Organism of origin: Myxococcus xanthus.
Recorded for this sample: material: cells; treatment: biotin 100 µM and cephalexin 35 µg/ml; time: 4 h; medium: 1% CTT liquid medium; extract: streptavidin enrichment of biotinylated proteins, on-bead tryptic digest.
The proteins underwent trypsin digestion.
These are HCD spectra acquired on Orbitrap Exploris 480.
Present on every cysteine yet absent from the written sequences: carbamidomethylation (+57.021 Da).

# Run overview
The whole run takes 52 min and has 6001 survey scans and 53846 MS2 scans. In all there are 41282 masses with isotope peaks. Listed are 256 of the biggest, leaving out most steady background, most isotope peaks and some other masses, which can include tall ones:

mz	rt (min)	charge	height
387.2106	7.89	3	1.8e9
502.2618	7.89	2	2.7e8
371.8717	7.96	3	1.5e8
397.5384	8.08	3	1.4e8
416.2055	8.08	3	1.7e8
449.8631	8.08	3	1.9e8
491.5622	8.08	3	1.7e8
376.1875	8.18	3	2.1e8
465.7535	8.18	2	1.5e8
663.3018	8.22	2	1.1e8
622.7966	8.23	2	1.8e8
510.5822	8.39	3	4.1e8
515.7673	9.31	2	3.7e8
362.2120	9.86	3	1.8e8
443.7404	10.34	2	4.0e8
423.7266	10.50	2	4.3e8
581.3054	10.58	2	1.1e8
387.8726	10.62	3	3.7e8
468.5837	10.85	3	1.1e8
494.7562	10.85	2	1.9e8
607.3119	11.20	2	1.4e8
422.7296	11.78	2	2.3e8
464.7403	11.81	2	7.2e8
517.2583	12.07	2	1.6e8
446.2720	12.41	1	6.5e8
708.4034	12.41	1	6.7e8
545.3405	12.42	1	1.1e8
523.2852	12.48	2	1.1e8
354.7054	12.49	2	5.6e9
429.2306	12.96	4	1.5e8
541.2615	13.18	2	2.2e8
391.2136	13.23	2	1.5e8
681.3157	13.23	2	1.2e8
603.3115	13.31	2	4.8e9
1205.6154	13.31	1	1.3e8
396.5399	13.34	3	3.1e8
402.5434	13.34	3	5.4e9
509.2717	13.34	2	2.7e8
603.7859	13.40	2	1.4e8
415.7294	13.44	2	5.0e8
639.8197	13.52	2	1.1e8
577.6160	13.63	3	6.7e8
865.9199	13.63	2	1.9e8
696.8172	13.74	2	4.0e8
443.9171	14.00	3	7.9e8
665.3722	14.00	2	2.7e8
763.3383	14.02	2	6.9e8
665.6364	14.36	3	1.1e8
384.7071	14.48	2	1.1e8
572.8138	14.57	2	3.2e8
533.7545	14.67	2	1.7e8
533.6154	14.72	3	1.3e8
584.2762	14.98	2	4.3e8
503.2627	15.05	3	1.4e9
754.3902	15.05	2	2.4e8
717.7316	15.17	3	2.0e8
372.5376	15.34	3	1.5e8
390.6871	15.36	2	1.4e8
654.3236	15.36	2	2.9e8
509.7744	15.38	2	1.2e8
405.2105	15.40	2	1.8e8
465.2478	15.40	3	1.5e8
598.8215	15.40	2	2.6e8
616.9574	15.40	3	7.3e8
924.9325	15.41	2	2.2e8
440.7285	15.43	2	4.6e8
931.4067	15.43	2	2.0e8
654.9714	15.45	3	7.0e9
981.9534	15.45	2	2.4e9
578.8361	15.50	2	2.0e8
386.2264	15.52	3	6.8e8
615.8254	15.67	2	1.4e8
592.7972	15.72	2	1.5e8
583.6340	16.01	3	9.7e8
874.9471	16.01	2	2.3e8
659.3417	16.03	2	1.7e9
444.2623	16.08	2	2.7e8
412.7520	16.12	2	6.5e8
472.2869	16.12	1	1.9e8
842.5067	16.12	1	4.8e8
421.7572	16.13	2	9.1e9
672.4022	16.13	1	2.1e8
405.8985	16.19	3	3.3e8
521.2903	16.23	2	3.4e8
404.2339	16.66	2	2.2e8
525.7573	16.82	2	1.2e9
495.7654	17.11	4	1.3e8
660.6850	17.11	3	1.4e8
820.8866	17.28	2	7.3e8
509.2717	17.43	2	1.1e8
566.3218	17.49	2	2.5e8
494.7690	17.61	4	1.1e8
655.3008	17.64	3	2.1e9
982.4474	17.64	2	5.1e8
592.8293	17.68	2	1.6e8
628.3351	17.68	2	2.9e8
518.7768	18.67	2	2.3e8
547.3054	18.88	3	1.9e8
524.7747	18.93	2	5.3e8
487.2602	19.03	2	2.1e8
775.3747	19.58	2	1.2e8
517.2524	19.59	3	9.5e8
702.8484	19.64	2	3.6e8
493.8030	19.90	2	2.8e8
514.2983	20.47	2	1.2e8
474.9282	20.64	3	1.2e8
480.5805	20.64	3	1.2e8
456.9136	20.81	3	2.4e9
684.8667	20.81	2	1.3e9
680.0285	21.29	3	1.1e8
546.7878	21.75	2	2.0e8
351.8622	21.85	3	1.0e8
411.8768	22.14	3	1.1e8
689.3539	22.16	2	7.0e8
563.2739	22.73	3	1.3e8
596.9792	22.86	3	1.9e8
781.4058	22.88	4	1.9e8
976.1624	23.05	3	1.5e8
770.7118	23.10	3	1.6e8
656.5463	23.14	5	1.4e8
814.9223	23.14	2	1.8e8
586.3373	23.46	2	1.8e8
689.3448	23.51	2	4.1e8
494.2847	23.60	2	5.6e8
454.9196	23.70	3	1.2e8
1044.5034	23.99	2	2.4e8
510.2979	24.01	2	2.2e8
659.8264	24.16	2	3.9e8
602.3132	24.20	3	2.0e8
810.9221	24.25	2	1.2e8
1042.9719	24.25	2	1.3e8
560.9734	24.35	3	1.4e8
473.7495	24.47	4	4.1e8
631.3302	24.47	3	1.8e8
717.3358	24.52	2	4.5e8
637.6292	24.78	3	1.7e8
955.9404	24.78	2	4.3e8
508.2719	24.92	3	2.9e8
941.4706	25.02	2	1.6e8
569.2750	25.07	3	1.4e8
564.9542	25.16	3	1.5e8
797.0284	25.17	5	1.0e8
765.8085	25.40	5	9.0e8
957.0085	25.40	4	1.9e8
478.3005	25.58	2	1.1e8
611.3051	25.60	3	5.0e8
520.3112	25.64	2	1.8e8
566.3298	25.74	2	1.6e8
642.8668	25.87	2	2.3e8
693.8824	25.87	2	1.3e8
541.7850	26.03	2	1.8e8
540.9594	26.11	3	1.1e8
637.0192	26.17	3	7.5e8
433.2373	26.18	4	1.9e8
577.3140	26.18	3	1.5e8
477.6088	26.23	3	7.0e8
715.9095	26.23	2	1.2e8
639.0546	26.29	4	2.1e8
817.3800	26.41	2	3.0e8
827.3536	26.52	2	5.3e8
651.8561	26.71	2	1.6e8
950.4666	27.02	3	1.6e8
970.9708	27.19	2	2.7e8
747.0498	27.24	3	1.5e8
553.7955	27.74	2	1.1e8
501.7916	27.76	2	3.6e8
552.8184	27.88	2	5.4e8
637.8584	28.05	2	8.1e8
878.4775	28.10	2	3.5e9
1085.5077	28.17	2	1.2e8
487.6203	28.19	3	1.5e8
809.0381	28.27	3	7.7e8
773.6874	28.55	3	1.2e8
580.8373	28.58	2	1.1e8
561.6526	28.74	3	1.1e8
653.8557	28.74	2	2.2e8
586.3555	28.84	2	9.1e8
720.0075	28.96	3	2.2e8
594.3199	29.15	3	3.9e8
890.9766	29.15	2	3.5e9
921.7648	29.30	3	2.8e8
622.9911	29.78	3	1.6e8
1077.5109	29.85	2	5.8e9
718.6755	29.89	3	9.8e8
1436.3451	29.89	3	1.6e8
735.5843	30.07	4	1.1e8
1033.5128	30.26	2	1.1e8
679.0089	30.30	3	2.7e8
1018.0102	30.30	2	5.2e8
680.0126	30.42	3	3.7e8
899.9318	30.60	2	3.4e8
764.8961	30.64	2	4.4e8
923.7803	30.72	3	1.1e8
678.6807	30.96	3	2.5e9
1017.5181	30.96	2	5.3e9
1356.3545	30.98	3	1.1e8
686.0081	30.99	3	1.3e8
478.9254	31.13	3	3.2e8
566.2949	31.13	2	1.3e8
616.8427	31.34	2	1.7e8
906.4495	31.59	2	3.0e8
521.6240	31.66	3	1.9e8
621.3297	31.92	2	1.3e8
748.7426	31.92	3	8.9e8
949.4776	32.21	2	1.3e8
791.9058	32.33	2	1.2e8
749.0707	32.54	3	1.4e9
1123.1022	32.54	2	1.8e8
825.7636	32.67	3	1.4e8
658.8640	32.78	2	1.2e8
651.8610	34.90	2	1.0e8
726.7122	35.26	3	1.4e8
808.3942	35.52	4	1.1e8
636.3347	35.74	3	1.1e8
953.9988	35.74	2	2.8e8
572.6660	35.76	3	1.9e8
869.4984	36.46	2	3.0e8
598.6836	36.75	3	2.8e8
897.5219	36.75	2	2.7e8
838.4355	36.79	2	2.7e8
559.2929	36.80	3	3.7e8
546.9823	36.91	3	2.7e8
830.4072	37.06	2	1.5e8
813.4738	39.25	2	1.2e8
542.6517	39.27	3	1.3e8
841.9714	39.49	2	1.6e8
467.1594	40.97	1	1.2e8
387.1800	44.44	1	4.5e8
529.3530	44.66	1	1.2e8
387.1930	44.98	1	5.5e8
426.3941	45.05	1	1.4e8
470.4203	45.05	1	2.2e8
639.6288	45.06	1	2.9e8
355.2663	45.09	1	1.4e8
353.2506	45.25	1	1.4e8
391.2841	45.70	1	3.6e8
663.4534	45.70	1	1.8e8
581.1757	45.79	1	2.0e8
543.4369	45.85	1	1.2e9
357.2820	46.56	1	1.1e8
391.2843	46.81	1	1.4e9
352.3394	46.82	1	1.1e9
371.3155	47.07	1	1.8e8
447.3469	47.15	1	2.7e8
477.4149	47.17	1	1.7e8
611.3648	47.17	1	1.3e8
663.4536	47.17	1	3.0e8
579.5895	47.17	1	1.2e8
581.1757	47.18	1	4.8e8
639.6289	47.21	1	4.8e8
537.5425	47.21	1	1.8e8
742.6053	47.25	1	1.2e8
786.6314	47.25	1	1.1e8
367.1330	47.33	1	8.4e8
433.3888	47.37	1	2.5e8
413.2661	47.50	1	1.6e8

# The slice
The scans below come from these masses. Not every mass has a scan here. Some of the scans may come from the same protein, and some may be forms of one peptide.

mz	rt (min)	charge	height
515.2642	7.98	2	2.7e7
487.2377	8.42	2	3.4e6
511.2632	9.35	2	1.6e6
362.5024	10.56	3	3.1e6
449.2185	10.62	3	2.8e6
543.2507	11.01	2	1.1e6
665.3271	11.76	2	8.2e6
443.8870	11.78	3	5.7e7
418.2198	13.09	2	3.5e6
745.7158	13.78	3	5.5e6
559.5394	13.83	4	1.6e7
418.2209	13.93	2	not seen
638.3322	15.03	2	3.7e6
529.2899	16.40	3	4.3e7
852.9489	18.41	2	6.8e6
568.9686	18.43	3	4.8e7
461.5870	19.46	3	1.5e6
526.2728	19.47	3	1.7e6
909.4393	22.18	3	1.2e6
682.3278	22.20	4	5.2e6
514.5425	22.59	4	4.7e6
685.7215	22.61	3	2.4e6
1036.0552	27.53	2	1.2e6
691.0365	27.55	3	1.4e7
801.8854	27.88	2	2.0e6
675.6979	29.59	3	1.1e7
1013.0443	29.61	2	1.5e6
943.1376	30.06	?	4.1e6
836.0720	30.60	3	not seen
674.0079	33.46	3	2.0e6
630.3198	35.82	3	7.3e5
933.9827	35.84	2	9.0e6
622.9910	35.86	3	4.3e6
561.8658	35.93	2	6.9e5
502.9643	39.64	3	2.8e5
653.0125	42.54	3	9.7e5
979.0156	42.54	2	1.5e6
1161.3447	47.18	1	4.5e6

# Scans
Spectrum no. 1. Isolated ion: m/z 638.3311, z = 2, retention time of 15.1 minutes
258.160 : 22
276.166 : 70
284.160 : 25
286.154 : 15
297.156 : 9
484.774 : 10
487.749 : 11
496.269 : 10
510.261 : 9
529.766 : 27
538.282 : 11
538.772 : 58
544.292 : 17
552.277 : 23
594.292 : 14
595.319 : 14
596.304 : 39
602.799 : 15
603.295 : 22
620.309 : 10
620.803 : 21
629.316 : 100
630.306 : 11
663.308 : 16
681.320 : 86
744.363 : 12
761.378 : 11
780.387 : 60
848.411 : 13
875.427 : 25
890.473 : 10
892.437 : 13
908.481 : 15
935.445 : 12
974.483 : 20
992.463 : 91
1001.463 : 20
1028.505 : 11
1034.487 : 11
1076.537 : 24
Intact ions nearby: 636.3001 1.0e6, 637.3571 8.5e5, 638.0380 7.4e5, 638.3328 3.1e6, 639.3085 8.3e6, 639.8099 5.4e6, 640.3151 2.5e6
Top candidate: LGAAATDLASTER
Match probability: 0.60
Source protein: Heat-inducible transcription repressor HrcA (hrcA, A0A7Y4IH31), if the peptide is right
Fragment matches: [(286.154, "y2-H2O"), (629.316, "parent-H2O^2"), (875.427, "y8-NH3"), (892.437, "y8")]
Probable co-eluting peptide: VWGSSGVEEATR [z=2] - y2 276.166, y7 761.378, y8 848.411, y9 935.445, y10 992.463

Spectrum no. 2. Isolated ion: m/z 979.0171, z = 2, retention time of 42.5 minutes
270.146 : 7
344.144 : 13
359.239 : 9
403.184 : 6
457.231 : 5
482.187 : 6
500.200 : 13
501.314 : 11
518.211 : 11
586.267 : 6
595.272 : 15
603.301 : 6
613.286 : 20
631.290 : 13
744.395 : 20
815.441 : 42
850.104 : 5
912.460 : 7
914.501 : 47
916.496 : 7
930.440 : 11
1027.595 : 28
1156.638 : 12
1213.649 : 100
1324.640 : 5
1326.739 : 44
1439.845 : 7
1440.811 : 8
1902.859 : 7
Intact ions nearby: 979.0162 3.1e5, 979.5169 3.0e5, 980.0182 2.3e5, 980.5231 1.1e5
Top candidate: SSIDDLLGEIVAQDAALAR
Match probability: 0.99
Source protein: Nicotinamidase (HNV28_20330, A0A7Y4IJX1)
Fragment matches: [(270.146, "b3-H2O"), (344.144, "internal IDD"), (359.239, "y3"), (403.184, "b4"), (457.231, "internal IDDL"), (500.200, "b5-H2O"), (501.314, "y5"), (518.211, "b5"), (603.301, "a6"), (613.286, "b6-H2O"), (631.290, "b6"), (744.395, "y7"), (815.441, "y8"), (914.501, "y9"), (930.440, "b9"), (1027.595, "y10"), (1156.638, "y11"), (1213.649, "b12"), (1324.640, "b13-NH3"), (1326.739, "y13"), (1439.845, "y14")]

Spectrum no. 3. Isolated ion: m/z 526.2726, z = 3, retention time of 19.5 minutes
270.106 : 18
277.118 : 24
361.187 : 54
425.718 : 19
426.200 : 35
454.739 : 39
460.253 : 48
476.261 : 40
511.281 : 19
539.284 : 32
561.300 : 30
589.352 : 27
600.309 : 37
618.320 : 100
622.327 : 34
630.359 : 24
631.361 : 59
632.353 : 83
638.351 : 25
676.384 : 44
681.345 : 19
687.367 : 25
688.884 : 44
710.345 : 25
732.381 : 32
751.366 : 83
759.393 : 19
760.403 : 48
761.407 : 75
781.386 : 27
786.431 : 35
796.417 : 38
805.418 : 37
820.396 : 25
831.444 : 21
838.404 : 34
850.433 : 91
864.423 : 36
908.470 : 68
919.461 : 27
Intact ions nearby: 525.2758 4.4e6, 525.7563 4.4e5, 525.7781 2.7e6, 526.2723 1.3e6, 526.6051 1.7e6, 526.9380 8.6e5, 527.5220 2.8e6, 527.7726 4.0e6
Top candidate: IPGDGVVTGYGTVEGR
Match probability: 0.99
Source protein: Propionyl-CoA carboxylase beta chain (pccB, Q1DDA0)
Fragment matches: [(361.187, "y3"), (426.200, "internal PGDGV"), (460.253, "y4"), (539.284, "b6"), (561.300, "y5"), (600.309, "y6-H2O"), (618.320, "y6"), (638.351, "b7"), (781.386, "y7"), (796.417, "b9"), (820.396, "y8-H2O"), (838.404, "y8")]

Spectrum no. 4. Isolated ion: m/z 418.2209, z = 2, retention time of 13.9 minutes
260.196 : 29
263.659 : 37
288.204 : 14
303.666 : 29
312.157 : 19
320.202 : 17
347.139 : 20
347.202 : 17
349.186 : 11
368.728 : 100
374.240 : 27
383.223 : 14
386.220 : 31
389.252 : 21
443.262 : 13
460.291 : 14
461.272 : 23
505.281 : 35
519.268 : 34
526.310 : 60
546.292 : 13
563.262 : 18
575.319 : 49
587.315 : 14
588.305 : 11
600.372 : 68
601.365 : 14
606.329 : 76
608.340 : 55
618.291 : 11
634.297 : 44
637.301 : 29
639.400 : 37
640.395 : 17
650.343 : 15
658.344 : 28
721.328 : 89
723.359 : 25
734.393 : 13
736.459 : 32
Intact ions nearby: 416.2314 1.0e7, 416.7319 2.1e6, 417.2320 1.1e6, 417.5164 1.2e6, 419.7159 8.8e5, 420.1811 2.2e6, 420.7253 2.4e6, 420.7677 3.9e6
Top candidate: IM(+15.99)DLATR
Match probability: 0.90
Source protein: Propionyl-CoA carboxylase beta chain (pccB, Q1DDA0)
Fragment matches: [(312.157, "b3-CH4SO"), (347.202, "y3"), (386.220, "parent-CH4SO^2"), (443.262, "y4-NH3"), (460.291, "y4"), (575.319, "y5")]

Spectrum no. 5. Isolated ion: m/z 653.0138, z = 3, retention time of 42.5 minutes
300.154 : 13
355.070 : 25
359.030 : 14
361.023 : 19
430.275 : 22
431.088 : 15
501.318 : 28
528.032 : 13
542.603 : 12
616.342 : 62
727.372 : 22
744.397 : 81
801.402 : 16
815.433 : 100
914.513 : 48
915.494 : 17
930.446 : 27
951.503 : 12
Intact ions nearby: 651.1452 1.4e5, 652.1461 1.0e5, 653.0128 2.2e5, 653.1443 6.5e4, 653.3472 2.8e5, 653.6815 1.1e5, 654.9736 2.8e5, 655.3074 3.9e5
The same neutral mass as scan 2, in a different charge state and at about the same time. Shared peaks include that scan's b9, y5, y7, y8 and y9.
Top candidate: SSIDDLLGEIVAQDAALAR
Match probability: 0.90
Source protein: Nicotinamidase (HNV28_20330, A0A7Y4IJX1)
Fragment matches: [(300.154, "internal LGE"), (430.275, "y4"), (501.318, "y5"), (616.342, "y6"), (727.372, "y7-NH3"), (744.397, "y7"), (801.402, "b8"), (815.433, "y8"), (914.513, "y9"), (930.446, "b9")]

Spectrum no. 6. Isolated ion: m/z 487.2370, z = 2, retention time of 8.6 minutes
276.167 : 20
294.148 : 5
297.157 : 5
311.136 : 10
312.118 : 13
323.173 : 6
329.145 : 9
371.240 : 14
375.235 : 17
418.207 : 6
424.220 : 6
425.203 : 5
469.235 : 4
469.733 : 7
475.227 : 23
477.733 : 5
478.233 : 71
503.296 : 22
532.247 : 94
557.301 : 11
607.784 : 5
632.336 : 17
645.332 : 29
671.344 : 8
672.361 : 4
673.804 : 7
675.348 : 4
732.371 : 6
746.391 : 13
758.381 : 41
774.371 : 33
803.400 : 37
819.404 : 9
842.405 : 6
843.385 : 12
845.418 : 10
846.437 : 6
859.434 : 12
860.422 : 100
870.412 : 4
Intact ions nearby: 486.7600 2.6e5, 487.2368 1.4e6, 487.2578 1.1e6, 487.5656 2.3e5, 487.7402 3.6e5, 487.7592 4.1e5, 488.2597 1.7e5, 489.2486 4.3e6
Top candidate: QAELGGGADR
Match probability: 0.99
Source protein: Propionyl-CoA carboxylase beta chain (pccB, Q1DDA0)
Fragment matches: [(311.136, "b3-H2O"), (312.118, "b3-NH3"), (323.173, "y7^2"), (329.145, "b3"), (418.207, "y4"), (424.220, "b4-H2O"), (425.203, "b4-NH3"), (475.227, "y5"), (478.233, "parent-H2O^2"), (532.247, "y6"), (645.332, "y7"), (774.371, "y8"), (845.418, "y9")]
Probable co-eluting peptide: LTSNGEPVR [z=2] - y3 371.240, y5 557.301, y6 671.344, y7 758.381

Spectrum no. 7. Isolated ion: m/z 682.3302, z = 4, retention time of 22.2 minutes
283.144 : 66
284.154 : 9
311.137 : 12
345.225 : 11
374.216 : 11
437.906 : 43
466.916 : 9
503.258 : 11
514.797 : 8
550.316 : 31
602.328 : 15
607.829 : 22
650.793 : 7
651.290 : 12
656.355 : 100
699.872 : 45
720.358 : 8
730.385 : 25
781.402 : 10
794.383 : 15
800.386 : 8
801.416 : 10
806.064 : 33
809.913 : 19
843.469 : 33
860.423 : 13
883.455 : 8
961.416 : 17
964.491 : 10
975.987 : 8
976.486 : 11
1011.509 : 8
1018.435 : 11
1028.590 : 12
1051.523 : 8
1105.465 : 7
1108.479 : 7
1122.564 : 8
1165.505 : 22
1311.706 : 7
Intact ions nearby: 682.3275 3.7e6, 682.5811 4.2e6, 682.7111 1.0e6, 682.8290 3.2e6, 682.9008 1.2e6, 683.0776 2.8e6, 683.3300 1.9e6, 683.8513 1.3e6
Top candidate: FYDAAHAGQFGYSPDAGKLQVEAQR
Match probability: 0.99
Source protein: Nicotinamidase (HNV28_20330, A0A7Y4IJX1)
Fragment matches: [(283.144, "a2"), (311.137, "b2"), (374.216, "y3"), (437.906, "y12^3"), (466.916, "y13^3"), (503.258, "y4"), (514.797, "y9^2"), (550.316, "y10^2"), (602.328, "y5"), (607.829, "y11^2"), (656.355, "y12^2"), (699.872, "y13^2"), (720.358, "y20^3"), (730.385, "y6"), (781.402, "y14^2"), (806.064, "y23^3"), (809.913, "y15^2"), (843.469, "y7"), (860.423, "y24^3"), (883.455, "y16^2"), (961.416, "b9"), (975.987, "y18^2"), (976.486, "y18^2+i"), (1011.509, "y19^2"), (1028.590, "y9"), (1108.479, "b10"), (1165.505, "b11"), (1311.706, "y12")]

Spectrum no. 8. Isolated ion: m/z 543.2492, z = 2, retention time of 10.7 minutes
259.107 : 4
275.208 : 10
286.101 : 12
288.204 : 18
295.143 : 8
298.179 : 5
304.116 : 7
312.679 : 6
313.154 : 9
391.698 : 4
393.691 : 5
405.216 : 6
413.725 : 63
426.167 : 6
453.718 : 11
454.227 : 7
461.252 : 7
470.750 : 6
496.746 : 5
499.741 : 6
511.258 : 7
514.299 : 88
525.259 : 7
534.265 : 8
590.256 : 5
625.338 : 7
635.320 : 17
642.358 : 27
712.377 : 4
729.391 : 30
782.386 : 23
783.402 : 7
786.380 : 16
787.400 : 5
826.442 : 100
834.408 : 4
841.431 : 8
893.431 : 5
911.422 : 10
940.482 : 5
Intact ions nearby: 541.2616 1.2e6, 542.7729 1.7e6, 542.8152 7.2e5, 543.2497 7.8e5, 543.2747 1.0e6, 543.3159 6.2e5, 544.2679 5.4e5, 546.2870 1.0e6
Top candidate: SSEFGMGDKK
Match probability: 0.99
Source protein: Propionyl-CoA carboxylase beta chain (pccB, Q1DDA0)
Fragment matches: [(275.208, "y2"), (286.101, "b3-H2O"), (304.116, "b3"), (391.698, "y7^2"), (499.741, "y9^2"), (635.320, "y6"), (782.386, "y7"), (893.431, "y8-H2O"), (911.422, "y8")]
Probable co-eluting peptide: GSNPSQPELR [z=2] - b3 259.107, y2 288.204, y4 514.299, y5 642.358, y6 729.391, y7 826.442, y8 940.482

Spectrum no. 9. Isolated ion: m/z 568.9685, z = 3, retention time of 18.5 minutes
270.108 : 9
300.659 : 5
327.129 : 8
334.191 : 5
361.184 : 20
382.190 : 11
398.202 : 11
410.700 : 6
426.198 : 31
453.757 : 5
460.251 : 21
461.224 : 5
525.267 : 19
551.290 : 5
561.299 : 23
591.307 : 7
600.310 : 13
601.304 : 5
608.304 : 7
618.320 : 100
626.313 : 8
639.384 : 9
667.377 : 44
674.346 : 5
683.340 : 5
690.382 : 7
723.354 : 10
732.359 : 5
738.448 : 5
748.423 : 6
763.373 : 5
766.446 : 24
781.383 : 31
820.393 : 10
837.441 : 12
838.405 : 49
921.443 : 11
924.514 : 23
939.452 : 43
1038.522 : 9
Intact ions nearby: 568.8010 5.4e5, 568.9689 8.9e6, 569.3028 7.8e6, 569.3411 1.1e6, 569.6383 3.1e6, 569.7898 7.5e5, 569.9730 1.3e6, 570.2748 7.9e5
Compared with scan 3, the neutral mass is about 128.09 Da heavier. The peaks in common include that scan's y3, y4, y5, y6, y7 and y8. Shifted by that mass: that scan's b6 to 667.377 (b7 here), b7 to 766.446 (b8 here), b9 to 924.514 (b10 here).
Top candidate: KIPGDGVVTGYGTVEGR
Match probability: 0.99
Source protein: Propionyl-CoA carboxylase beta chain (pccB, Q1DDA0)
Fragment matches: [(270.108, "internal PGD"), (300.659, "y6-H2O^2"), (327.129, "internal PGDG"), (334.191, "b7^2"), (361.184, "y3"), (382.190, "y7-H2O^2"), (410.700, "y8-H2O^2"), (426.198, "internal PGDGV"), (453.757, "b10-H2O^2"), (460.251, "y4"), (461.224, "y9-H2O^2"), (525.267, "internal PGDGVV"), (561.299, "y5"), (600.310, "y6-H2O"), (618.320, "y6"), (639.384, "a7"), (667.377, "b7"), (723.354, "y15-H2O^2"), (732.359, "y15^2"), (738.448, "a8"), (763.373, "y7-H2O"), (766.446, "b8"), (781.383, "y7"), (820.393, "y8-H2O"), (838.405, "y8"), (921.443, "y9-H2O"), (924.514, "b10"), (939.452, "y9"), (1038.522, "y10")]

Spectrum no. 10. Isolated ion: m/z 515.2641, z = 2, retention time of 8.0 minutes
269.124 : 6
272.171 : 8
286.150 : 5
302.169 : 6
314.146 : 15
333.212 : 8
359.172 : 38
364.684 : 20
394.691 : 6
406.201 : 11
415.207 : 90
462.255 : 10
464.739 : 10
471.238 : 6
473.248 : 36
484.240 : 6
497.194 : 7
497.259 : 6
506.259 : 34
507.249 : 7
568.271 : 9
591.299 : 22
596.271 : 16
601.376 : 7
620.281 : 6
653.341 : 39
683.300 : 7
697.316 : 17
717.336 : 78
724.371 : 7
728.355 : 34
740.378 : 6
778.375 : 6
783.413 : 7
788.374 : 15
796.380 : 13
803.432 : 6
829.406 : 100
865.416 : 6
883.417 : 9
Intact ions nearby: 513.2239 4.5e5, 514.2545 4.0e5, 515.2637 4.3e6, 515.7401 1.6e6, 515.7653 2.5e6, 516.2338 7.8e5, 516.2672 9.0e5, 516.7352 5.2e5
Top candidate: TVTHEEVSK
Match probability: 0.99
Source protein: Propionyl-CoA carboxylase beta chain (pccB, Q1DDA0)
Fragment matches: [(302.169, "b3"), (333.212, "y3"), (364.684, "y6^2"), (406.201, "y7-H2O^2"), (415.207, "y7^2"), (462.255, "y4"), (464.739, "y8^2"), (506.259, "parent-H2O^2"), (568.271, "b5"), (591.299, "y5"), (697.316, "b6"), (728.355, "y6"), (778.375, "b7-H2O"), (796.380, "b7"), (829.406, "y7"), (865.416, "b8-H2O"), (883.417, "b8")]

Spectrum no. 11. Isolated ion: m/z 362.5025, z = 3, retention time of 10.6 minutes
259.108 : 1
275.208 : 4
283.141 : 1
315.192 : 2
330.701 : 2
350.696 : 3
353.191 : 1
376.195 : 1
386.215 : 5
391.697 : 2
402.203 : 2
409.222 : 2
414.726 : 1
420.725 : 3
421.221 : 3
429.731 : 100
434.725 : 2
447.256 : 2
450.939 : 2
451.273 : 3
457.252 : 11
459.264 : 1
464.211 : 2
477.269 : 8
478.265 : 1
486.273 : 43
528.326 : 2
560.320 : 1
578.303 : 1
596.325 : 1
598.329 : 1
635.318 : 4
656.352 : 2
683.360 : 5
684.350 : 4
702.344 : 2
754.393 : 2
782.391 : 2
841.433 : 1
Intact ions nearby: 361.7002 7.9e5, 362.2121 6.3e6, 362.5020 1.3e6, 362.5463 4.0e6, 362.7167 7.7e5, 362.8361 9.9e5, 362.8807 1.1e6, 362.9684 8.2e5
Same neutral mass as scan 8, in a different charge state and at about the same time. Shared peaks include scan 8's y2, y6, y7 and y7^2.
Top candidate: SSEFGMGDKK
Match probability: 0.90
Source protein: Propionyl-CoA carboxylase beta chain (pccB, Q1DDA0)
Fragment matches: [(275.208, "y2"), (391.697, "y7^2"), (447.256, "y4"), (578.303, "y5"), (635.318, "y6"), (782.391, "y7")]

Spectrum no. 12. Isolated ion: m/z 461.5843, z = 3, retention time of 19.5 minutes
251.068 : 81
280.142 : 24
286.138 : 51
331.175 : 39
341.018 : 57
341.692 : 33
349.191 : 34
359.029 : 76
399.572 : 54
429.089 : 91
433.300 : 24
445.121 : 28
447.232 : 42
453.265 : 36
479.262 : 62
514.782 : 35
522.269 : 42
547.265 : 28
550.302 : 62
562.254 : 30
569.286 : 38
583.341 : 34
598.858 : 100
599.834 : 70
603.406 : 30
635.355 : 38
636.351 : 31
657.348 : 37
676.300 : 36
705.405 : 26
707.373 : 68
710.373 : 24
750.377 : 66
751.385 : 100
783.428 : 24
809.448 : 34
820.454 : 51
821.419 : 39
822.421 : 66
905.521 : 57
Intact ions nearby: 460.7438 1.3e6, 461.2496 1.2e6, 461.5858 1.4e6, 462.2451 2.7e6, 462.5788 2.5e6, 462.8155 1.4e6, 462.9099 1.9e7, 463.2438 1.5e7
Top candidate: VGAPVIGLNDSGGAR
Match probability: 0.60
Source protein: Propionyl-CoA carboxylase beta chain (pccB, Q1DDA0), if the peptide is right
Fragment matches: [(447.232, "y5"), (562.254, "y6"), (676.300, "y7")]

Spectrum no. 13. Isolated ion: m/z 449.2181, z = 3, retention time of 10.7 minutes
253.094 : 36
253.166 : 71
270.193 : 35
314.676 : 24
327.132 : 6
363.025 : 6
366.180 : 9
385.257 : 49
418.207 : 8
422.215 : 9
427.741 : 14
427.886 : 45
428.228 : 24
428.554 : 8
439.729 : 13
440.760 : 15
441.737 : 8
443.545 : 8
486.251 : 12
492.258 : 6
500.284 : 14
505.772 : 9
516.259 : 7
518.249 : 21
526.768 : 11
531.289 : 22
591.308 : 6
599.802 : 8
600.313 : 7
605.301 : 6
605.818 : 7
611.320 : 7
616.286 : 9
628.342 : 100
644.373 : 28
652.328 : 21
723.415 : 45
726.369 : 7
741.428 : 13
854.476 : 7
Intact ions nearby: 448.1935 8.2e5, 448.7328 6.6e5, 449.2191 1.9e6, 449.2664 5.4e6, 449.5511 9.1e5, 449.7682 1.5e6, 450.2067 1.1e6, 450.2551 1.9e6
Top candidate: M(+15.99)DQTPEKDPLR
Match probability: 0.90
Source protein: Propionyl-CoA carboxylase beta chain (pccB, Q1DDA0)
Fragment matches: [(327.132, "b3-CH4SO"), (385.257, "y3"), (427.741, "y7^2"), (427.886, "parent-CH4SO^3"), (443.545, "parent-NH3^3"), (500.284, "y4"), (599.802, "y10^2"), (854.476, "y7")]
Probable co-eluting peptide: IRPLQDR [z=2] - b2 270.193, y3 418.207, y4 531.289, y5 628.342, b6 723.415

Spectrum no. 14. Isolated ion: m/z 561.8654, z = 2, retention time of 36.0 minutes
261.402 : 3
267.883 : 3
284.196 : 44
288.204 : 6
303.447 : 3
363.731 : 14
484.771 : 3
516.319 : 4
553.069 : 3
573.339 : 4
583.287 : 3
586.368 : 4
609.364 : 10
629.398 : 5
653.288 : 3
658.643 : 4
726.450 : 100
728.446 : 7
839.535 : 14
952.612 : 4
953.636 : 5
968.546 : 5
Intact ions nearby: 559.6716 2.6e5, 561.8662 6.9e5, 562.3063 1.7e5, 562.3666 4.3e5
Top candidate: GLLLPIEVIR
Match probability: 0.99
Source protein: Uncharacterized protein (BHS09_06400, A0AAE6KQW5)
Fragment matches: [(284.196, "b3"), (288.204, "y2"), (363.731, "y6^2"), (516.319, "y4"), (629.398, "y5"), (726.450, "y6"), (839.535, "y7"), (952.612, "y8")]

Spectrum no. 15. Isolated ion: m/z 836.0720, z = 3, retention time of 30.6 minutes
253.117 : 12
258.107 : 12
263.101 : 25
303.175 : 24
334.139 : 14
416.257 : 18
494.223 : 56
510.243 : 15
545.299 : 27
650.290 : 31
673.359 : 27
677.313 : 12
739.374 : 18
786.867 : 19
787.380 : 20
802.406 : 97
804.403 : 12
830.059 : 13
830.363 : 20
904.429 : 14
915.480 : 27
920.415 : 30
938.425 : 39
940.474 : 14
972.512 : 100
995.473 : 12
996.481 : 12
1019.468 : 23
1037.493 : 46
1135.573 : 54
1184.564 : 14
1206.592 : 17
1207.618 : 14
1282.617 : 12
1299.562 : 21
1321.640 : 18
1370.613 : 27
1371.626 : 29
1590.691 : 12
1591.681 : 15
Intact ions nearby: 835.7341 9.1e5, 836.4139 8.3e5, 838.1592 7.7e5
Top candidate: unidentified

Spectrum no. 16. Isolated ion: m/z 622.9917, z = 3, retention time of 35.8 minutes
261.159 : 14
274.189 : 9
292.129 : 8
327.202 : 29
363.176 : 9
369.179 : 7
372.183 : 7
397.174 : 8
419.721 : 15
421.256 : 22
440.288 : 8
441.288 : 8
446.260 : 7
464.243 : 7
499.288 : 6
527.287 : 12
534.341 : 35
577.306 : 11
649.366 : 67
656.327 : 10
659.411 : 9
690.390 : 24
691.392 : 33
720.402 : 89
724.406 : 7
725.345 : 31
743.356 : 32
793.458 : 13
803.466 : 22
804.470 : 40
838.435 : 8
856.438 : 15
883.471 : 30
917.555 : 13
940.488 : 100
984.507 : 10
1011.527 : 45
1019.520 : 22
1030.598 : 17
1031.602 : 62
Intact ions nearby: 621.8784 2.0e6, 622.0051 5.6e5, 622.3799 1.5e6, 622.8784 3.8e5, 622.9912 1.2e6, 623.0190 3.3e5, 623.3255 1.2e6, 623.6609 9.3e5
Top candidate: IQEGVESLAGYADIFVR
Match probability: 0.99
Source protein: Propionyl-CoA carboxylase beta chain (pccB, Q1DDA0)
Fragment matches: [(261.159, "internal IF"), (274.189, "y2"), (292.129, "internal AGY"), (421.256, "y3"), (499.288, "a5"), (527.287, "b5"), (534.341, "y4"), (649.366, "y5"), (656.327, "b6"), (720.402, "y6"), (725.345, "b7-H2O"), (743.356, "b7"), (838.435, "b8-H2O"), (856.438, "b8"), (883.471, "y7"), (940.488, "y8"), (984.507, "b10"), (1011.527, "y9")]
Probable co-eluting peptide: LVNLILMDAIK [z=2] - b3 327.202, b4 440.288, y4 446.260, y5 577.306, y6 690.390, y7 803.466, y9 1030.598

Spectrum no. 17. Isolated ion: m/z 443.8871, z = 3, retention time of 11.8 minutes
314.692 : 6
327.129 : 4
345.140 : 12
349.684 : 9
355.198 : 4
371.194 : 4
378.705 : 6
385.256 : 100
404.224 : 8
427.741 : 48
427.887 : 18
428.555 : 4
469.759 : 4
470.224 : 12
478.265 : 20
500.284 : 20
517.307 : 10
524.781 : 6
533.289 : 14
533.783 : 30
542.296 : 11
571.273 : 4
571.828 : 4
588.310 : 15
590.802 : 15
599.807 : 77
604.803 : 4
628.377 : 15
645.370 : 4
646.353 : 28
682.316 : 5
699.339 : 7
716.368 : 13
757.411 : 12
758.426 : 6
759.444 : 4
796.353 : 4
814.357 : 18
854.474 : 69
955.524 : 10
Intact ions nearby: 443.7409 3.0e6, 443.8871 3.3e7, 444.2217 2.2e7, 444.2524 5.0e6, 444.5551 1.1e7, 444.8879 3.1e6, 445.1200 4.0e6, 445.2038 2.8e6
Compared with scan 13, the neutral mass is about 15.99 Da lighter. The peaks in common include that scan's y3, y4, y7, y7^2 and y10^2.
Top candidate: MDQTPEKDPLR
Match probability: 0.99
Source protein: Propionyl-CoA carboxylase beta chain (pccB, Q1DDA0)
Fragment matches: [(314.692, "y5^2"), (327.129, "internal DQT-H2O"), (345.140, "internal DQT"), (355.198, "internal PEK"), (385.256, "y3"), (427.741, "y7^2"), (470.224, "internal PEKD"), (478.265, "y8^2"), (500.284, "y4"), (533.289, "y9-H2O^2"), (533.783, "y9-NH3^2"), (542.296, "y9^2"), (590.802, "y10-H2O^2"), (599.807, "y10^2"), (628.377, "y5"), (854.474, "y7"), (955.524, "y8")]

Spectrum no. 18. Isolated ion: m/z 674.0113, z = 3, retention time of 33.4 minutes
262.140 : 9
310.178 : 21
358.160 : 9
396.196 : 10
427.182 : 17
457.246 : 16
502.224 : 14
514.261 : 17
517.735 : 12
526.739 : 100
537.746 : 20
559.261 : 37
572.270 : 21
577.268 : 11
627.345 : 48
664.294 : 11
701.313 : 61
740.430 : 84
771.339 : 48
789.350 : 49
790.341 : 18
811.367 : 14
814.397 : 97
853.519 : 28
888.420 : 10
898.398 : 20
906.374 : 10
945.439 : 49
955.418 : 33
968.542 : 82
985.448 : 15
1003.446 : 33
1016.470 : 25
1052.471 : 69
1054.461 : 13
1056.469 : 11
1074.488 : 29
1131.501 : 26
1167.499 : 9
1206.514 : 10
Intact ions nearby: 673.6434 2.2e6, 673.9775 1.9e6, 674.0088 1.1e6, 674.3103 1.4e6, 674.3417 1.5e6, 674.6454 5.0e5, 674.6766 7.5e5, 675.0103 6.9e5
Top candidate: ERIDLLLDPGSFCELDK
Match probability: 0.90
Source protein: Propionyl-CoA carboxylase beta chain (pccB, Q1DDA0)
Fragment matches: [(262.140, "y2"), (358.160, "internal ELD"), (514.261, "b4"), (517.735, "y9-H2O^2"), (526.739, "y9^2"), (627.345, "b5"), (664.294, "y5"), (740.430, "b6"), (811.367, "y6"), (814.397, "b14-H2O^2"), (853.519, "b7"), (898.398, "y7"), (955.418, "y8"), (968.542, "b8"), (1052.471, "y9"), (1167.499, "y10")]
Probable co-eluting peptide: EQRYPDVDAMLEDFYK [z=3] - y2 310.178, y3 457.246, y4 572.270, y5 701.313, b6 789.350, b7 888.420, y7 945.439, b8 1003.446, y8 1016.470, b9 1074.488, y9 1131.501

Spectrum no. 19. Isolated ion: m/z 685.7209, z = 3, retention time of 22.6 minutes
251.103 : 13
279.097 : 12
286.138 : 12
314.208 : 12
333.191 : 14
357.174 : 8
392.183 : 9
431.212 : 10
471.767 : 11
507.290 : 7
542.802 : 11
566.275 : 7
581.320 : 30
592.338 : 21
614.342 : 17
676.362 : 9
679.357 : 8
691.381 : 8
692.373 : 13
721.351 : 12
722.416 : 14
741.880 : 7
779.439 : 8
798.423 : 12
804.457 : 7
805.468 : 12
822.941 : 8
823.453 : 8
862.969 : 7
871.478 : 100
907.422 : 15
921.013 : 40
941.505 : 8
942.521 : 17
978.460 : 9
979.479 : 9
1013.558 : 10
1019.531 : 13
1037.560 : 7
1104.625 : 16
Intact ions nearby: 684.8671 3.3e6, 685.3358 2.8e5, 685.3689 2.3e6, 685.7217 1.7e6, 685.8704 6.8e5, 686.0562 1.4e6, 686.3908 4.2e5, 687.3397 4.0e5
Top candidate: TIVPSNPNKPYDIKEVIK
Match probability: 0.90
Source protein: Propionyl-CoA carboxylase beta chain (pccB, Q1DDA0)
Fragment matches: [(314.208, "b3"), (392.183, "internal YDI"), (581.320, "y15^3"), (614.342, "y16^3"), (691.381, "b7-H2O"), (722.416, "y12^2"), (779.439, "y13^2"), (822.941, "y14^2"), (862.969, "y15-NH3^2"), (871.478, "y15^2"), (921.013, "y16^2"), (1104.625, "y9")]

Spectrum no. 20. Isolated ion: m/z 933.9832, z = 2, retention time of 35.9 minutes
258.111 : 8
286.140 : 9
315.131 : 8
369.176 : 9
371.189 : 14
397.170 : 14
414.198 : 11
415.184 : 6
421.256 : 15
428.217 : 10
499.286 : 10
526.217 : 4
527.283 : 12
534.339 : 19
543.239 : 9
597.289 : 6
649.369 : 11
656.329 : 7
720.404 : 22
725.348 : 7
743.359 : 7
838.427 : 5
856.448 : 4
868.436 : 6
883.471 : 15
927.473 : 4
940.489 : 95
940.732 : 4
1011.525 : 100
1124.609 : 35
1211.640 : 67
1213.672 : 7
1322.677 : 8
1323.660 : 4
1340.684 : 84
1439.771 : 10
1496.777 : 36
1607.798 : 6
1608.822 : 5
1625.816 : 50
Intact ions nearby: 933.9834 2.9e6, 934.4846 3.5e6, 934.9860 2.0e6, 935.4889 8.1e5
The same neutral mass as scan 16, at another charge and at about the same time. Shared peaks include scan 16's b8, y3, y4, y5, y6, y7, y8 and y9.
Top candidate: IQEGVESLAGYADIFVR
Match probability: 0.99
Source protein: Propionyl-CoA carboxylase beta chain (pccB, Q1DDA0)
Fragment matches: [(258.111, "internal QE"), (286.140, "internal EGV"), (315.131, "internal QEG"), (371.189, "b3"), (414.198, "internal QEGV"), (415.184, "internal EGVE"), (421.256, "y3"), (428.217, "b4"), (499.286, "a5"), (527.283, "b5"), (534.339, "y4"), (649.369, "y5"), (656.329, "b6"), (720.404, "y6"), (725.348, "b7-H2O"), (743.359, "b7"), (838.427, "b8-H2O"), (856.448, "b8"), (868.436, "y16-H2O^2"), (883.471, "y7"), (927.473, "b9"), (940.489, "y8"), (1011.525, "y9"), (1124.609, "y10"), (1211.640, "y11"), (1322.677, "y12-H2O"), (1323.660, "y12-NH3"), (1340.684, "y12"), (1496.777, "y14"), (1607.798, "y15-H2O"), (1625.816, "y15")]

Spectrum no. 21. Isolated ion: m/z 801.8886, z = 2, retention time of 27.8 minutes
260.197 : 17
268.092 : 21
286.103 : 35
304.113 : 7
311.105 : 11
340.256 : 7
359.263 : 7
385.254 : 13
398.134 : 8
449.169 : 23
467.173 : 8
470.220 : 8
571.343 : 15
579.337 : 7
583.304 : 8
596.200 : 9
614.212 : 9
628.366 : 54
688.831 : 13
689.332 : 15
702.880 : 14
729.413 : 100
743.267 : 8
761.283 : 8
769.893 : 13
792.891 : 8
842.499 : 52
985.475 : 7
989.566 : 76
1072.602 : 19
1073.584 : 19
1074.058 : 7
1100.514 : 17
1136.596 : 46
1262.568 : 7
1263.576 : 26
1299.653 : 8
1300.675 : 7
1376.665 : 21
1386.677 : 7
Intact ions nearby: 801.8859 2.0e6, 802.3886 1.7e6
Top candidate: DTSYM(+15.99)FITGPDVIK
Match probability: 0.99
Source protein: Propionyl-CoA carboxylase beta chain (pccB, Q1DDA0)
Fragment matches: [(260.197, "y2"), (286.103, "b3-H2O"), (304.113, "b3"), (311.105, "internal YM(+15.99)"), (359.263, "y3"), (398.134, "internal SYM(+15.99)"), (449.169, "b4-H2O"), (467.173, "b4"), (571.343, "y5"), (596.200, "b5-H2O"), (614.212, "b5"), (628.366, "y6"), (729.413, "y7"), (743.267, "b6-H2O"), (761.283, "b6"), (769.893, "parent-CH4SO^2"), (792.891, "parent-H2O^2"), (842.499, "y8"), (989.566, "y9"), (1072.602, "y10-CH4SO"), (1136.596, "y10"), (1299.653, "y11"), (1386.677, "y12")]

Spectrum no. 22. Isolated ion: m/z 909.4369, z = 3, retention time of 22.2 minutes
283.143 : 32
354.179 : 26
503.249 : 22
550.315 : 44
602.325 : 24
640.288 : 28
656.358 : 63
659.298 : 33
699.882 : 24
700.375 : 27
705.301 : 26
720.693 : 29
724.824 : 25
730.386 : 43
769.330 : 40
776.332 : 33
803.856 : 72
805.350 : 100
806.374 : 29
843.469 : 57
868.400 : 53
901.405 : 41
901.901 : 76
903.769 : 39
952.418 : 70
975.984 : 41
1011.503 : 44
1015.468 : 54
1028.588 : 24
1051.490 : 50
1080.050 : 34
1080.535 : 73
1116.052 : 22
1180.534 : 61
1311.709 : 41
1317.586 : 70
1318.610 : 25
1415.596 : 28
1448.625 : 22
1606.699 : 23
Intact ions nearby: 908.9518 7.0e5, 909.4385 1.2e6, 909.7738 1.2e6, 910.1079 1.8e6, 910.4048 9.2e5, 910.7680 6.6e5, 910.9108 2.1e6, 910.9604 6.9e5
Same neutral mass as scan 7, at another charge and at about the same time. Recurring here: that scan's y7, y9, y10^2, y12, y12^2, y13^2, y18^2 and y19^2.
Top candidate: FYDAAHAGQFGYSPDAGKLQVEAQR
Match probability: 0.90
Source protein: Nicotinamidase (HNV28_20330, A0A7Y4IJX1)
Fragment matches: [(283.143, "a2"), (503.249, "y4"), (550.315, "y10^2"), (602.325, "y5"), (656.358, "y12^2"), (699.882, "y13^2"), (705.301, "b6"), (730.386, "y6"), (776.332, "b7"), (805.350, "b15-H2O^2"), (843.469, "y7"), (903.769, "parent-NH3^3"), (975.984, "y18^2"), (1011.503, "y19^2"), (1028.588, "y9"), (1080.050, "y20^2"), (1311.709, "y12"), (1415.596, "b13")]
Probable co-eluting peptide: NVSAMHEVFPMGTEDR [z=2] - b6 640.288, b7 769.330, b8 868.400, y8 952.418, b9 1015.468, y9 1051.490, y10 1180.534, y11 1317.586, y12 1448.625, y14 1606.699

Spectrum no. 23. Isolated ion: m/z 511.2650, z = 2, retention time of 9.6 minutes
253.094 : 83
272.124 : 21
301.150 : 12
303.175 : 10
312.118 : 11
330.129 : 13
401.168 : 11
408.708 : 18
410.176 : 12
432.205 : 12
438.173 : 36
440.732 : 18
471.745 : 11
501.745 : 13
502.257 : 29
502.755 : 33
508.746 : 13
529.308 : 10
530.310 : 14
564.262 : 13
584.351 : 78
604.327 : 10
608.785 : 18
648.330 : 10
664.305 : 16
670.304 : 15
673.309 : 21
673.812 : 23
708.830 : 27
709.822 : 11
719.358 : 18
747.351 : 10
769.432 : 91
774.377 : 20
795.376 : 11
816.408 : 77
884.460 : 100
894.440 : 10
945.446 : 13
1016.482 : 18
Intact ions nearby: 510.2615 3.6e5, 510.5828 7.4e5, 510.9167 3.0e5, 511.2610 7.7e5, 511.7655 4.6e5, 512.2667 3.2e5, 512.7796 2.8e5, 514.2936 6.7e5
Top candidate: HDGQPLAQR
Match probability: 0.90
Source protein: Nicotinamidase (HNV28_20330, A0A7Y4IJX1)
Fragment matches: [(253.094, "b2"), (303.175, "y2"), (410.176, "a4"), (438.173, "b4"), (502.257, "parent-H2O^2"), (502.755, "parent-NH3^2"), (584.351, "y5"), (769.432, "y7"), (884.460, "y8")]

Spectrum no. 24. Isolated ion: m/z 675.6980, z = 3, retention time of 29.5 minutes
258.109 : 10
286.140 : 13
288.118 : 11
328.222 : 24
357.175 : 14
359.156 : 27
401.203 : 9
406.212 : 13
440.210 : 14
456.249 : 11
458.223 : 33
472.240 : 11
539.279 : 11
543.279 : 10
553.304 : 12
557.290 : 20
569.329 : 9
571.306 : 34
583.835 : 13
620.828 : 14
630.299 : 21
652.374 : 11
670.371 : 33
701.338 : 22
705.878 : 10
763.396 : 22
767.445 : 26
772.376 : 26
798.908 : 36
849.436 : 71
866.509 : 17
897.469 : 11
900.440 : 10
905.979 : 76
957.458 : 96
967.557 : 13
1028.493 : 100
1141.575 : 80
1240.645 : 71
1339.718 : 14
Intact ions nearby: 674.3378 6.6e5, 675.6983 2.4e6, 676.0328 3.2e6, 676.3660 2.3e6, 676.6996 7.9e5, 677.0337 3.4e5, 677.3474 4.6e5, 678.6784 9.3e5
Top candidate: TLLTADAVVIAGQAASHCVK
Match probability: 0.99
Source protein: Nicotinamidase (HNV28_20330, A0A7Y4IJX1)
Fragment matches: [(258.109, "internal ADA"), (286.140, "internal DAV"), (288.118, "internal TAD"), (328.222, "b3"), (357.175, "internal ADAV"), (359.156, "internal TADA"), (401.203, "internal LTAD"), (406.212, "y3"), (543.279, "y4"), (620.828, "y12^2"), (630.299, "y5"), (670.371, "y13^2"), (701.338, "y6"), (705.878, "y14^2"), (763.396, "y15^2"), (772.376, "y7"), (798.908, "y16^2"), (849.436, "y17^2"), (866.509, "b9-H2O"), (897.469, "y18-NH3^2"), (900.440, "y8"), (905.979, "y18^2"), (957.458, "y9"), (1028.493, "y10"), (1141.575, "y11"), (1240.645, "y12"), (1339.718, "y13")]

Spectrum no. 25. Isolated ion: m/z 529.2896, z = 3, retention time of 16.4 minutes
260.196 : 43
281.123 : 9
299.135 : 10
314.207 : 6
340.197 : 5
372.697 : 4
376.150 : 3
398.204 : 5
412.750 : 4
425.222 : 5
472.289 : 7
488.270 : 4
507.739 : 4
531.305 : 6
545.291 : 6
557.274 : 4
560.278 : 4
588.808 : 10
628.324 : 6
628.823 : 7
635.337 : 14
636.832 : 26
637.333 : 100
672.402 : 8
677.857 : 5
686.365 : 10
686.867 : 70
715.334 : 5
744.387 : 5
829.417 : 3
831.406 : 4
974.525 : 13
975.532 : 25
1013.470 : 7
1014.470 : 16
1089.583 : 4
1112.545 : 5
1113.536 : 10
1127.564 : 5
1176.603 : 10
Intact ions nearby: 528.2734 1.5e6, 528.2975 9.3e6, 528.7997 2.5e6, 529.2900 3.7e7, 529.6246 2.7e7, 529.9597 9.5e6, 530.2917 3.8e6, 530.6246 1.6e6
Compared with scan 19, the neutral mass is about 469.29 Da lighter. Recurring here: scan 19's b3. Moved by the same mass, divided by the ion's charge: that scan's y9 to 635.337 (y5 here), y15^2 to 636.832 (y11^2 here), y16^2 to 686.365 (y12^2 here).
Top candidate: TIVPSNPNKPYDIK
Match probability: 0.90
Source protein: Propionyl-CoA carboxylase beta chain (pccB, Q1DDA0)
Fragment matches: [(260.196, "y2"), (281.123, "internal PSN-H2O"), (299.135, "internal PSN"), (314.207, "b3"), (340.197, "internal PNK"), (376.150, "internal PYD"), (398.204, "internal VPSN"), (628.324, "y11-NH3^2"), (628.823, "y11-NH3^2+i"), (635.337, "y5"), (636.832, "y11^2"), (677.857, "y12-NH3^2"), (686.365, "y12^2"), (974.525, "y8")]

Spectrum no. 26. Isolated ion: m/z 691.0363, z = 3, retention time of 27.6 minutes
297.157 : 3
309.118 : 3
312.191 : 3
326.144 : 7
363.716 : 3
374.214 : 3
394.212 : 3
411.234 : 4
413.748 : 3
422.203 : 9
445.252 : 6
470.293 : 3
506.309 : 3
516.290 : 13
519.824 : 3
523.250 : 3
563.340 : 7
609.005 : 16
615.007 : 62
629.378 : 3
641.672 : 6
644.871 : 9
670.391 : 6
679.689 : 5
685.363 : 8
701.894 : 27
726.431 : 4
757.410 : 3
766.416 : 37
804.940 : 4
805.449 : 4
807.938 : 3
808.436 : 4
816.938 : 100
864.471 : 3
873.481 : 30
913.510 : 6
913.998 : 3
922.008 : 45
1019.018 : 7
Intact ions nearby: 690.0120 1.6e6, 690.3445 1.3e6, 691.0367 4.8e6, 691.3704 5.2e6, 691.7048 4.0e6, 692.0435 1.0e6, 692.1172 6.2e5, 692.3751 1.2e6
Top candidate: GGNPLTENYSVLRPEVLGR
Match probability: 0.99
Source protein: Nicotinamidase (HNV28_20330, A0A7Y4IJX1)
Fragment matches: [(309.118, "b4-NH3"), (312.191, "internal PLT"), (326.144, "b4"), (413.748, "y7^2"), (422.203, "b5-NH3"), (470.293, "y8^2"), (519.824, "y9^2"), (523.250, "b6-NH3"), (563.340, "y10^2"), (615.007, "y16^3"), (644.871, "y11^2"), (670.391, "y6"), (685.363, "parent-NH3^3"), (701.894, "y12^2"), (757.410, "y13-H2O^2"), (766.416, "y13^2"), (807.938, "y14-H2O^2"), (808.436, "y14-H2O^2+i"), (816.938, "y14^2"), (864.471, "y15-H2O^2"), (873.481, "y15^2"), (922.008, "y16^2")]
Probable co-eluting peptide: LLAHAPLDTTPVHLEPESDPLAAAQR [z=4] - y3 374.214, y4 445.252, b5 506.309, y5 516.290, y6 629.378

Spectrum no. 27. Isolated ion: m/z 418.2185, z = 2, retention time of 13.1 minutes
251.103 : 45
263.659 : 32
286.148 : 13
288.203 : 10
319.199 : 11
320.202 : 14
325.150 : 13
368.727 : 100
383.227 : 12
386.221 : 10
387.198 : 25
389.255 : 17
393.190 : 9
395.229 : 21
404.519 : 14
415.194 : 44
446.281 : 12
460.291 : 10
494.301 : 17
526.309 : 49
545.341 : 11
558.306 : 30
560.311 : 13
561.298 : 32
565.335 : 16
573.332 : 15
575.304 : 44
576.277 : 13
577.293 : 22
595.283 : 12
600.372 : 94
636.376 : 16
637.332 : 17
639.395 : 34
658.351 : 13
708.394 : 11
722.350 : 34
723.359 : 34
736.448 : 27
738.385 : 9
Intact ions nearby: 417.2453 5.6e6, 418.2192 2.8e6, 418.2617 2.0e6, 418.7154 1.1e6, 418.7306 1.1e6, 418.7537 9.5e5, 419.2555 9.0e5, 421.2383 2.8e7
Top candidate: IM(+15.99)DLATR
Match probability: 0.90
Source protein: Propionyl-CoA carboxylase beta chain (pccB, Q1DDA0)
Fragment matches: [(386.221, "parent-CH4SO^2"), (460.291, "y4"), (575.304, "y5"), (658.351, "y6-CH4SO"), (722.350, "y6")]

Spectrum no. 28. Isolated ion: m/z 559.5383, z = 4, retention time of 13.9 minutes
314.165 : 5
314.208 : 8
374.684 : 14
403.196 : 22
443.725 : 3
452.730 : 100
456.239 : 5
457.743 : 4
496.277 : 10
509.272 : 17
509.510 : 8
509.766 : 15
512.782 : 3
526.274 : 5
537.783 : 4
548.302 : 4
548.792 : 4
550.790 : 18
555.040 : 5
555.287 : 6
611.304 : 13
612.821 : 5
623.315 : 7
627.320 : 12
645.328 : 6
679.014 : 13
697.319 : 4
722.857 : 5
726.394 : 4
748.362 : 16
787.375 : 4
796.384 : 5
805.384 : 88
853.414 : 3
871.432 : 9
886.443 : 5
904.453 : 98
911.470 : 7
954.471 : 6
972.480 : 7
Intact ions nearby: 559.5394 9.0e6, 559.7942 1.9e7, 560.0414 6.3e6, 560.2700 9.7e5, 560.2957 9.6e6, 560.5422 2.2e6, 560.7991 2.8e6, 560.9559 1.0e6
Top candidate: TVTHEEVSKEALGGAVTHNQK
Match probability: 0.99
Source protein: Propionyl-CoA carboxylase beta chain (pccB, Q1DDA0)
Fragment matches: [(314.165, "y5^2"), (456.239, "y9^2"), (509.510, "y19^4"), (512.782, "y10^2"), (526.274, "y4"), (548.302, "y11^2"), (555.040, "parent-H2O^4"), (555.287, "parent-NH3^4"), (612.821, "y12^2"), (627.320, "y5"), (645.328, "y18^3"), (679.014, "y19^3"), (697.319, "b6"), (726.394, "y6"), (796.384, "b7"), (911.470, "y9"), (972.480, "b19-NH3^2")]

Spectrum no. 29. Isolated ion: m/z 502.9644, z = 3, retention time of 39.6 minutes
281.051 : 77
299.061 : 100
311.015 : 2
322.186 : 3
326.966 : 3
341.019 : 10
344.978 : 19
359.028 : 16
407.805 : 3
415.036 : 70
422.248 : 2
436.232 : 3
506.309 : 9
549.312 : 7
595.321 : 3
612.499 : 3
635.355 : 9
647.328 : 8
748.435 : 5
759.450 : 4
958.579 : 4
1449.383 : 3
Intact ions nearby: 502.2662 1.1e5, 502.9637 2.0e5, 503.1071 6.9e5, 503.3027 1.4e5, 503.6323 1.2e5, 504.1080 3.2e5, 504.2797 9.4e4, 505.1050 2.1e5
Top candidate: IAQHVPLLEALFR
Match probability: 0.90
Source protein: Uncharacterized protein (HNV28_29015, A0A7Y4MU76)
Fragment matches: [(322.186, "y2"), (506.309, "y4"), (549.312, "b5"), (635.355, "y5"), (748.435, "y6"), (759.450, "b7"), (958.579, "y8")]

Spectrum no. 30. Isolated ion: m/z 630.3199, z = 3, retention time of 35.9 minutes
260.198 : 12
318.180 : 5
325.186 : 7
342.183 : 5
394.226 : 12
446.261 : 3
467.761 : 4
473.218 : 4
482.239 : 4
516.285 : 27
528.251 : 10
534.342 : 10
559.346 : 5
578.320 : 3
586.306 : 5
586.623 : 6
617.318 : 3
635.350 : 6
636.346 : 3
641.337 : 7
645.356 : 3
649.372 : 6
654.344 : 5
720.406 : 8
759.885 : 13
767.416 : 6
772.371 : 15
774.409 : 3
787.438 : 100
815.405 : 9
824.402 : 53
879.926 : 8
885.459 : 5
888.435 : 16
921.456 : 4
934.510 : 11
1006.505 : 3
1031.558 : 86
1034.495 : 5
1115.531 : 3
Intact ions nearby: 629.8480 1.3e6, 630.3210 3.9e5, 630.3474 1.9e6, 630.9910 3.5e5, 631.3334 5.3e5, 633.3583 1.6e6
Top candidate: IQEGVESLAGYADIFVR plus a sodium ion in place of a proton (+21.982 Da), site not determined
Match probability: 0.40
Source protein: Propionyl-CoA carboxylase beta chain (pccB, Q1DDA0), if the peptide is right
Fragment matches: [(325.186, "y5^2"), (534.342, "y4"), (649.372, "y5"), (720.406, "y6"), (759.885, "y14^2"), (815.405, "y15-H2O^2"), (824.402, "y15^2"), (879.926, "y16-NH3^2"), (888.435, "y16^2")]

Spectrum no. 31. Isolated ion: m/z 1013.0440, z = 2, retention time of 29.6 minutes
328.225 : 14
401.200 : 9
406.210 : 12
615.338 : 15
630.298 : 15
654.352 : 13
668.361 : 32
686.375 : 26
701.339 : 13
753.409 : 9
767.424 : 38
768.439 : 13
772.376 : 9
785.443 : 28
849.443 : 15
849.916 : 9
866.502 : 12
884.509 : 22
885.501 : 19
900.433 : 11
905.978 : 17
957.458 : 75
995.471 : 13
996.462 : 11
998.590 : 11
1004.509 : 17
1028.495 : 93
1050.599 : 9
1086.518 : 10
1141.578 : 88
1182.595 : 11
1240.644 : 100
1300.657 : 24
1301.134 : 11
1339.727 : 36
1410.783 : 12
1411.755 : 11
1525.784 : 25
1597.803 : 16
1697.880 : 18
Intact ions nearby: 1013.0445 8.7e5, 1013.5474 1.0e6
Same neutral mass as scan 24, in a different charge state and at about the same time. Recurring here: scan 24's y8, y9, y10, y11, y12, y13, y17^2 and y18^2.
Top candidate: TLLTADAVVIAGQAASHCVK
Match probability: 0.99
Source protein: Nicotinamidase (HNV28_20330, A0A7Y4IJX1)
Fragment matches: [(328.225, "b3"), (401.200, "internal LTAD"), (406.210, "y3"), (615.338, "b6"), (630.298, "y5"), (668.361, "b7-H2O"), (686.375, "b7"), (701.339, "y6"), (767.424, "b8-H2O"), (772.376, "y7"), (785.443, "b8"), (849.443, "y17^2"), (866.502, "b9-H2O"), (884.509, "b9"), (900.433, "y8"), (905.978, "y18^2"), (957.458, "y9"), (1028.495, "y10"), (1141.578, "y11"), (1240.644, "y12"), (1339.727, "y13"), (1525.784, "y15"), (1697.880, "y17")]

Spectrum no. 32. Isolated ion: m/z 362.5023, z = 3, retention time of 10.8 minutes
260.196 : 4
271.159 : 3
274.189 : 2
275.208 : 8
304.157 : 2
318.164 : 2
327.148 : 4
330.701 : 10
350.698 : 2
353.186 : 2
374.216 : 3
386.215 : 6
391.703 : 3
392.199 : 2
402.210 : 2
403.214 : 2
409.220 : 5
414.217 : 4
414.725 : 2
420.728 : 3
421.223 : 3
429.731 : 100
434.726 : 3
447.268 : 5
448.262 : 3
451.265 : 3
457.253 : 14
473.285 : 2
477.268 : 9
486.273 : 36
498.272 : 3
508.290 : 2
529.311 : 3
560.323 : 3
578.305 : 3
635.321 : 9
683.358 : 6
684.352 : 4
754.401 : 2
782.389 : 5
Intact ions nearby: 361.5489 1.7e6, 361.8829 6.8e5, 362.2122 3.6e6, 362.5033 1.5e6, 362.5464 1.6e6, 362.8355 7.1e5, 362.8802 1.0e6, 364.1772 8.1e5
Same precursor as scan 11 and at about the same time. Shared peaks include that scan's y2, y5, y6, y7 and y7^2.
Top candidate: SSEFGMGDKK
Match probability: 0.90
Source protein: Propionyl-CoA carboxylase beta chain (pccB, Q1DDA0)
Fragment matches: [(275.208, "y2"), (318.164, "y6^2"), (391.703, "y7^2"), (578.305, "y5"), (635.321, "y6"), (782.389, "y7")]

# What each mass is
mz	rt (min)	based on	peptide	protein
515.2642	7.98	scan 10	TVTHEEVSK	pccB
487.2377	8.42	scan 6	QAELGGGADR	pccB
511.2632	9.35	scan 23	HDGQPLAQR	Nicotinamidase (A0A7Y4IJX1)
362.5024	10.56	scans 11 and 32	SSEFGMGDKK	pccB
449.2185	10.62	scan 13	M(+15.99)DQTPEKDPLR	pccB
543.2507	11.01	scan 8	SSEFGMGDKK	pccB
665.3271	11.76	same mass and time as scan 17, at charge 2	MDQTPEKDPLR	pccB
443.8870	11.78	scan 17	MDQTPEKDPLR	pccB
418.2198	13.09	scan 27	IM(+15.99)DLATR	pccB
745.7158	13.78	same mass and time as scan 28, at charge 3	TVTHEEVSKEALGGAVTHNQK	pccB
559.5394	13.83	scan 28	TVTHEEVSKEALGGAVTHNQK	pccB
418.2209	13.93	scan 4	IM(+15.99)DLATR	pccB
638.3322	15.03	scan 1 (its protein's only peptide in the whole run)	LGAAATDLASTER (uncertain)	hrcA, if the peptide is right (rests on one peptide)
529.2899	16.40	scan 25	TIVPSNPNKPYDIK	pccB
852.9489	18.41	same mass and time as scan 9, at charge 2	KIPGDGVVTGYGTVEGR	pccB
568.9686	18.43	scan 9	KIPGDGVVTGYGTVEGR	pccB
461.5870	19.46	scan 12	VGAPVIGLNDSGGAR (uncertain)	pccB, if the peptide is right
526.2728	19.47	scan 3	IPGDGVVTGYGTVEGR	pccB
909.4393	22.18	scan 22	FYDAAHAGQFGYSPDAGKLQVEAQR	Nicotinamidase (A0A7Y4IJX1)
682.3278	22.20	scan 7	FYDAAHAGQFGYSPDAGKLQVEAQR	Nicotinamidase (A0A7Y4IJX1)
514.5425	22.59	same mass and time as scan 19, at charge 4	TIVPSNPNKPYDIKEVIK	pccB
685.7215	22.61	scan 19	TIVPSNPNKPYDIKEVIK	pccB
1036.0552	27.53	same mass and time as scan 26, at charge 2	GGNPLTENYSVLRPEVLGR	Nicotinamidase (A0A7Y4IJX1)
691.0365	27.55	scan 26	GGNPLTENYSVLRPEVLGR	Nicotinamidase (A0A7Y4IJX1)
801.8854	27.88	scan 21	DTSYM(+15.99)FITGPDVIK	pccB
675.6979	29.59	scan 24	TLLTADAVVIAGQAASHCVK	Nicotinamidase (A0A7Y4IJX1)
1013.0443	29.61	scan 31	TLLTADAVVIAGQAASHCVK	Nicotinamidase (A0A7Y4IJX1)
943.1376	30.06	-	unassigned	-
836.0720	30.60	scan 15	unassigned	-
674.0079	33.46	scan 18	ERIDLLLDPGSFCELDK	pccB
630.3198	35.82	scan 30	IQEGVESLAGYADIFVR + a sodium ion in place of a proton (+21.982 Da) (site open) (only a guess)	pccB, if the peptide is right
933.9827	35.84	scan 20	IQEGVESLAGYADIFVR	pccB
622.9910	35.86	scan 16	IQEGVESLAGYADIFVR	pccB
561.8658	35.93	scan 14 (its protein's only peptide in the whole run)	GLLLPIEVIR	Uncharacterized protein (A0AAE6KQW5) (rests on one peptide)
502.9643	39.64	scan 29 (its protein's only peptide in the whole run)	IAQHVPLLEALFR	Uncharacterized protein (A0A7Y4MU76) (rests on one peptide)
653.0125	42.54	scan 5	SSIDDLLGEIVAQDAALAR	Nicotinamidase (A0A7Y4IJX1)
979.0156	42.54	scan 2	SSIDDLLGEIVAQDAALAR	Nicotinamidase (A0A7Y4IJX1)
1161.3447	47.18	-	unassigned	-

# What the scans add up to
- Scans 2, 5, 7, 22, 23, 24, 26 and 31: 5 peptides of Nicotinamidase (HNV28_20330, A0A7Y4IJX1). These scans cover residues 13-37, 223-250 and 257-295 of its 354 residues.
- Scans 3, 4, 6, 8, 9, 10, 11, 13, 16, 17, 18, 19, 20, 21, 25, 27, 28 and 32: 13 peptides of Propionyl-CoA carboxylase beta chain (pccB, Q1DDA0). These scans cover residues 1-11, 20-29, 43-59, 65-90, 117-123, 139-155, 192-226 and 277-294 of its 520 residues. Scans 12 and 30 may belong here too.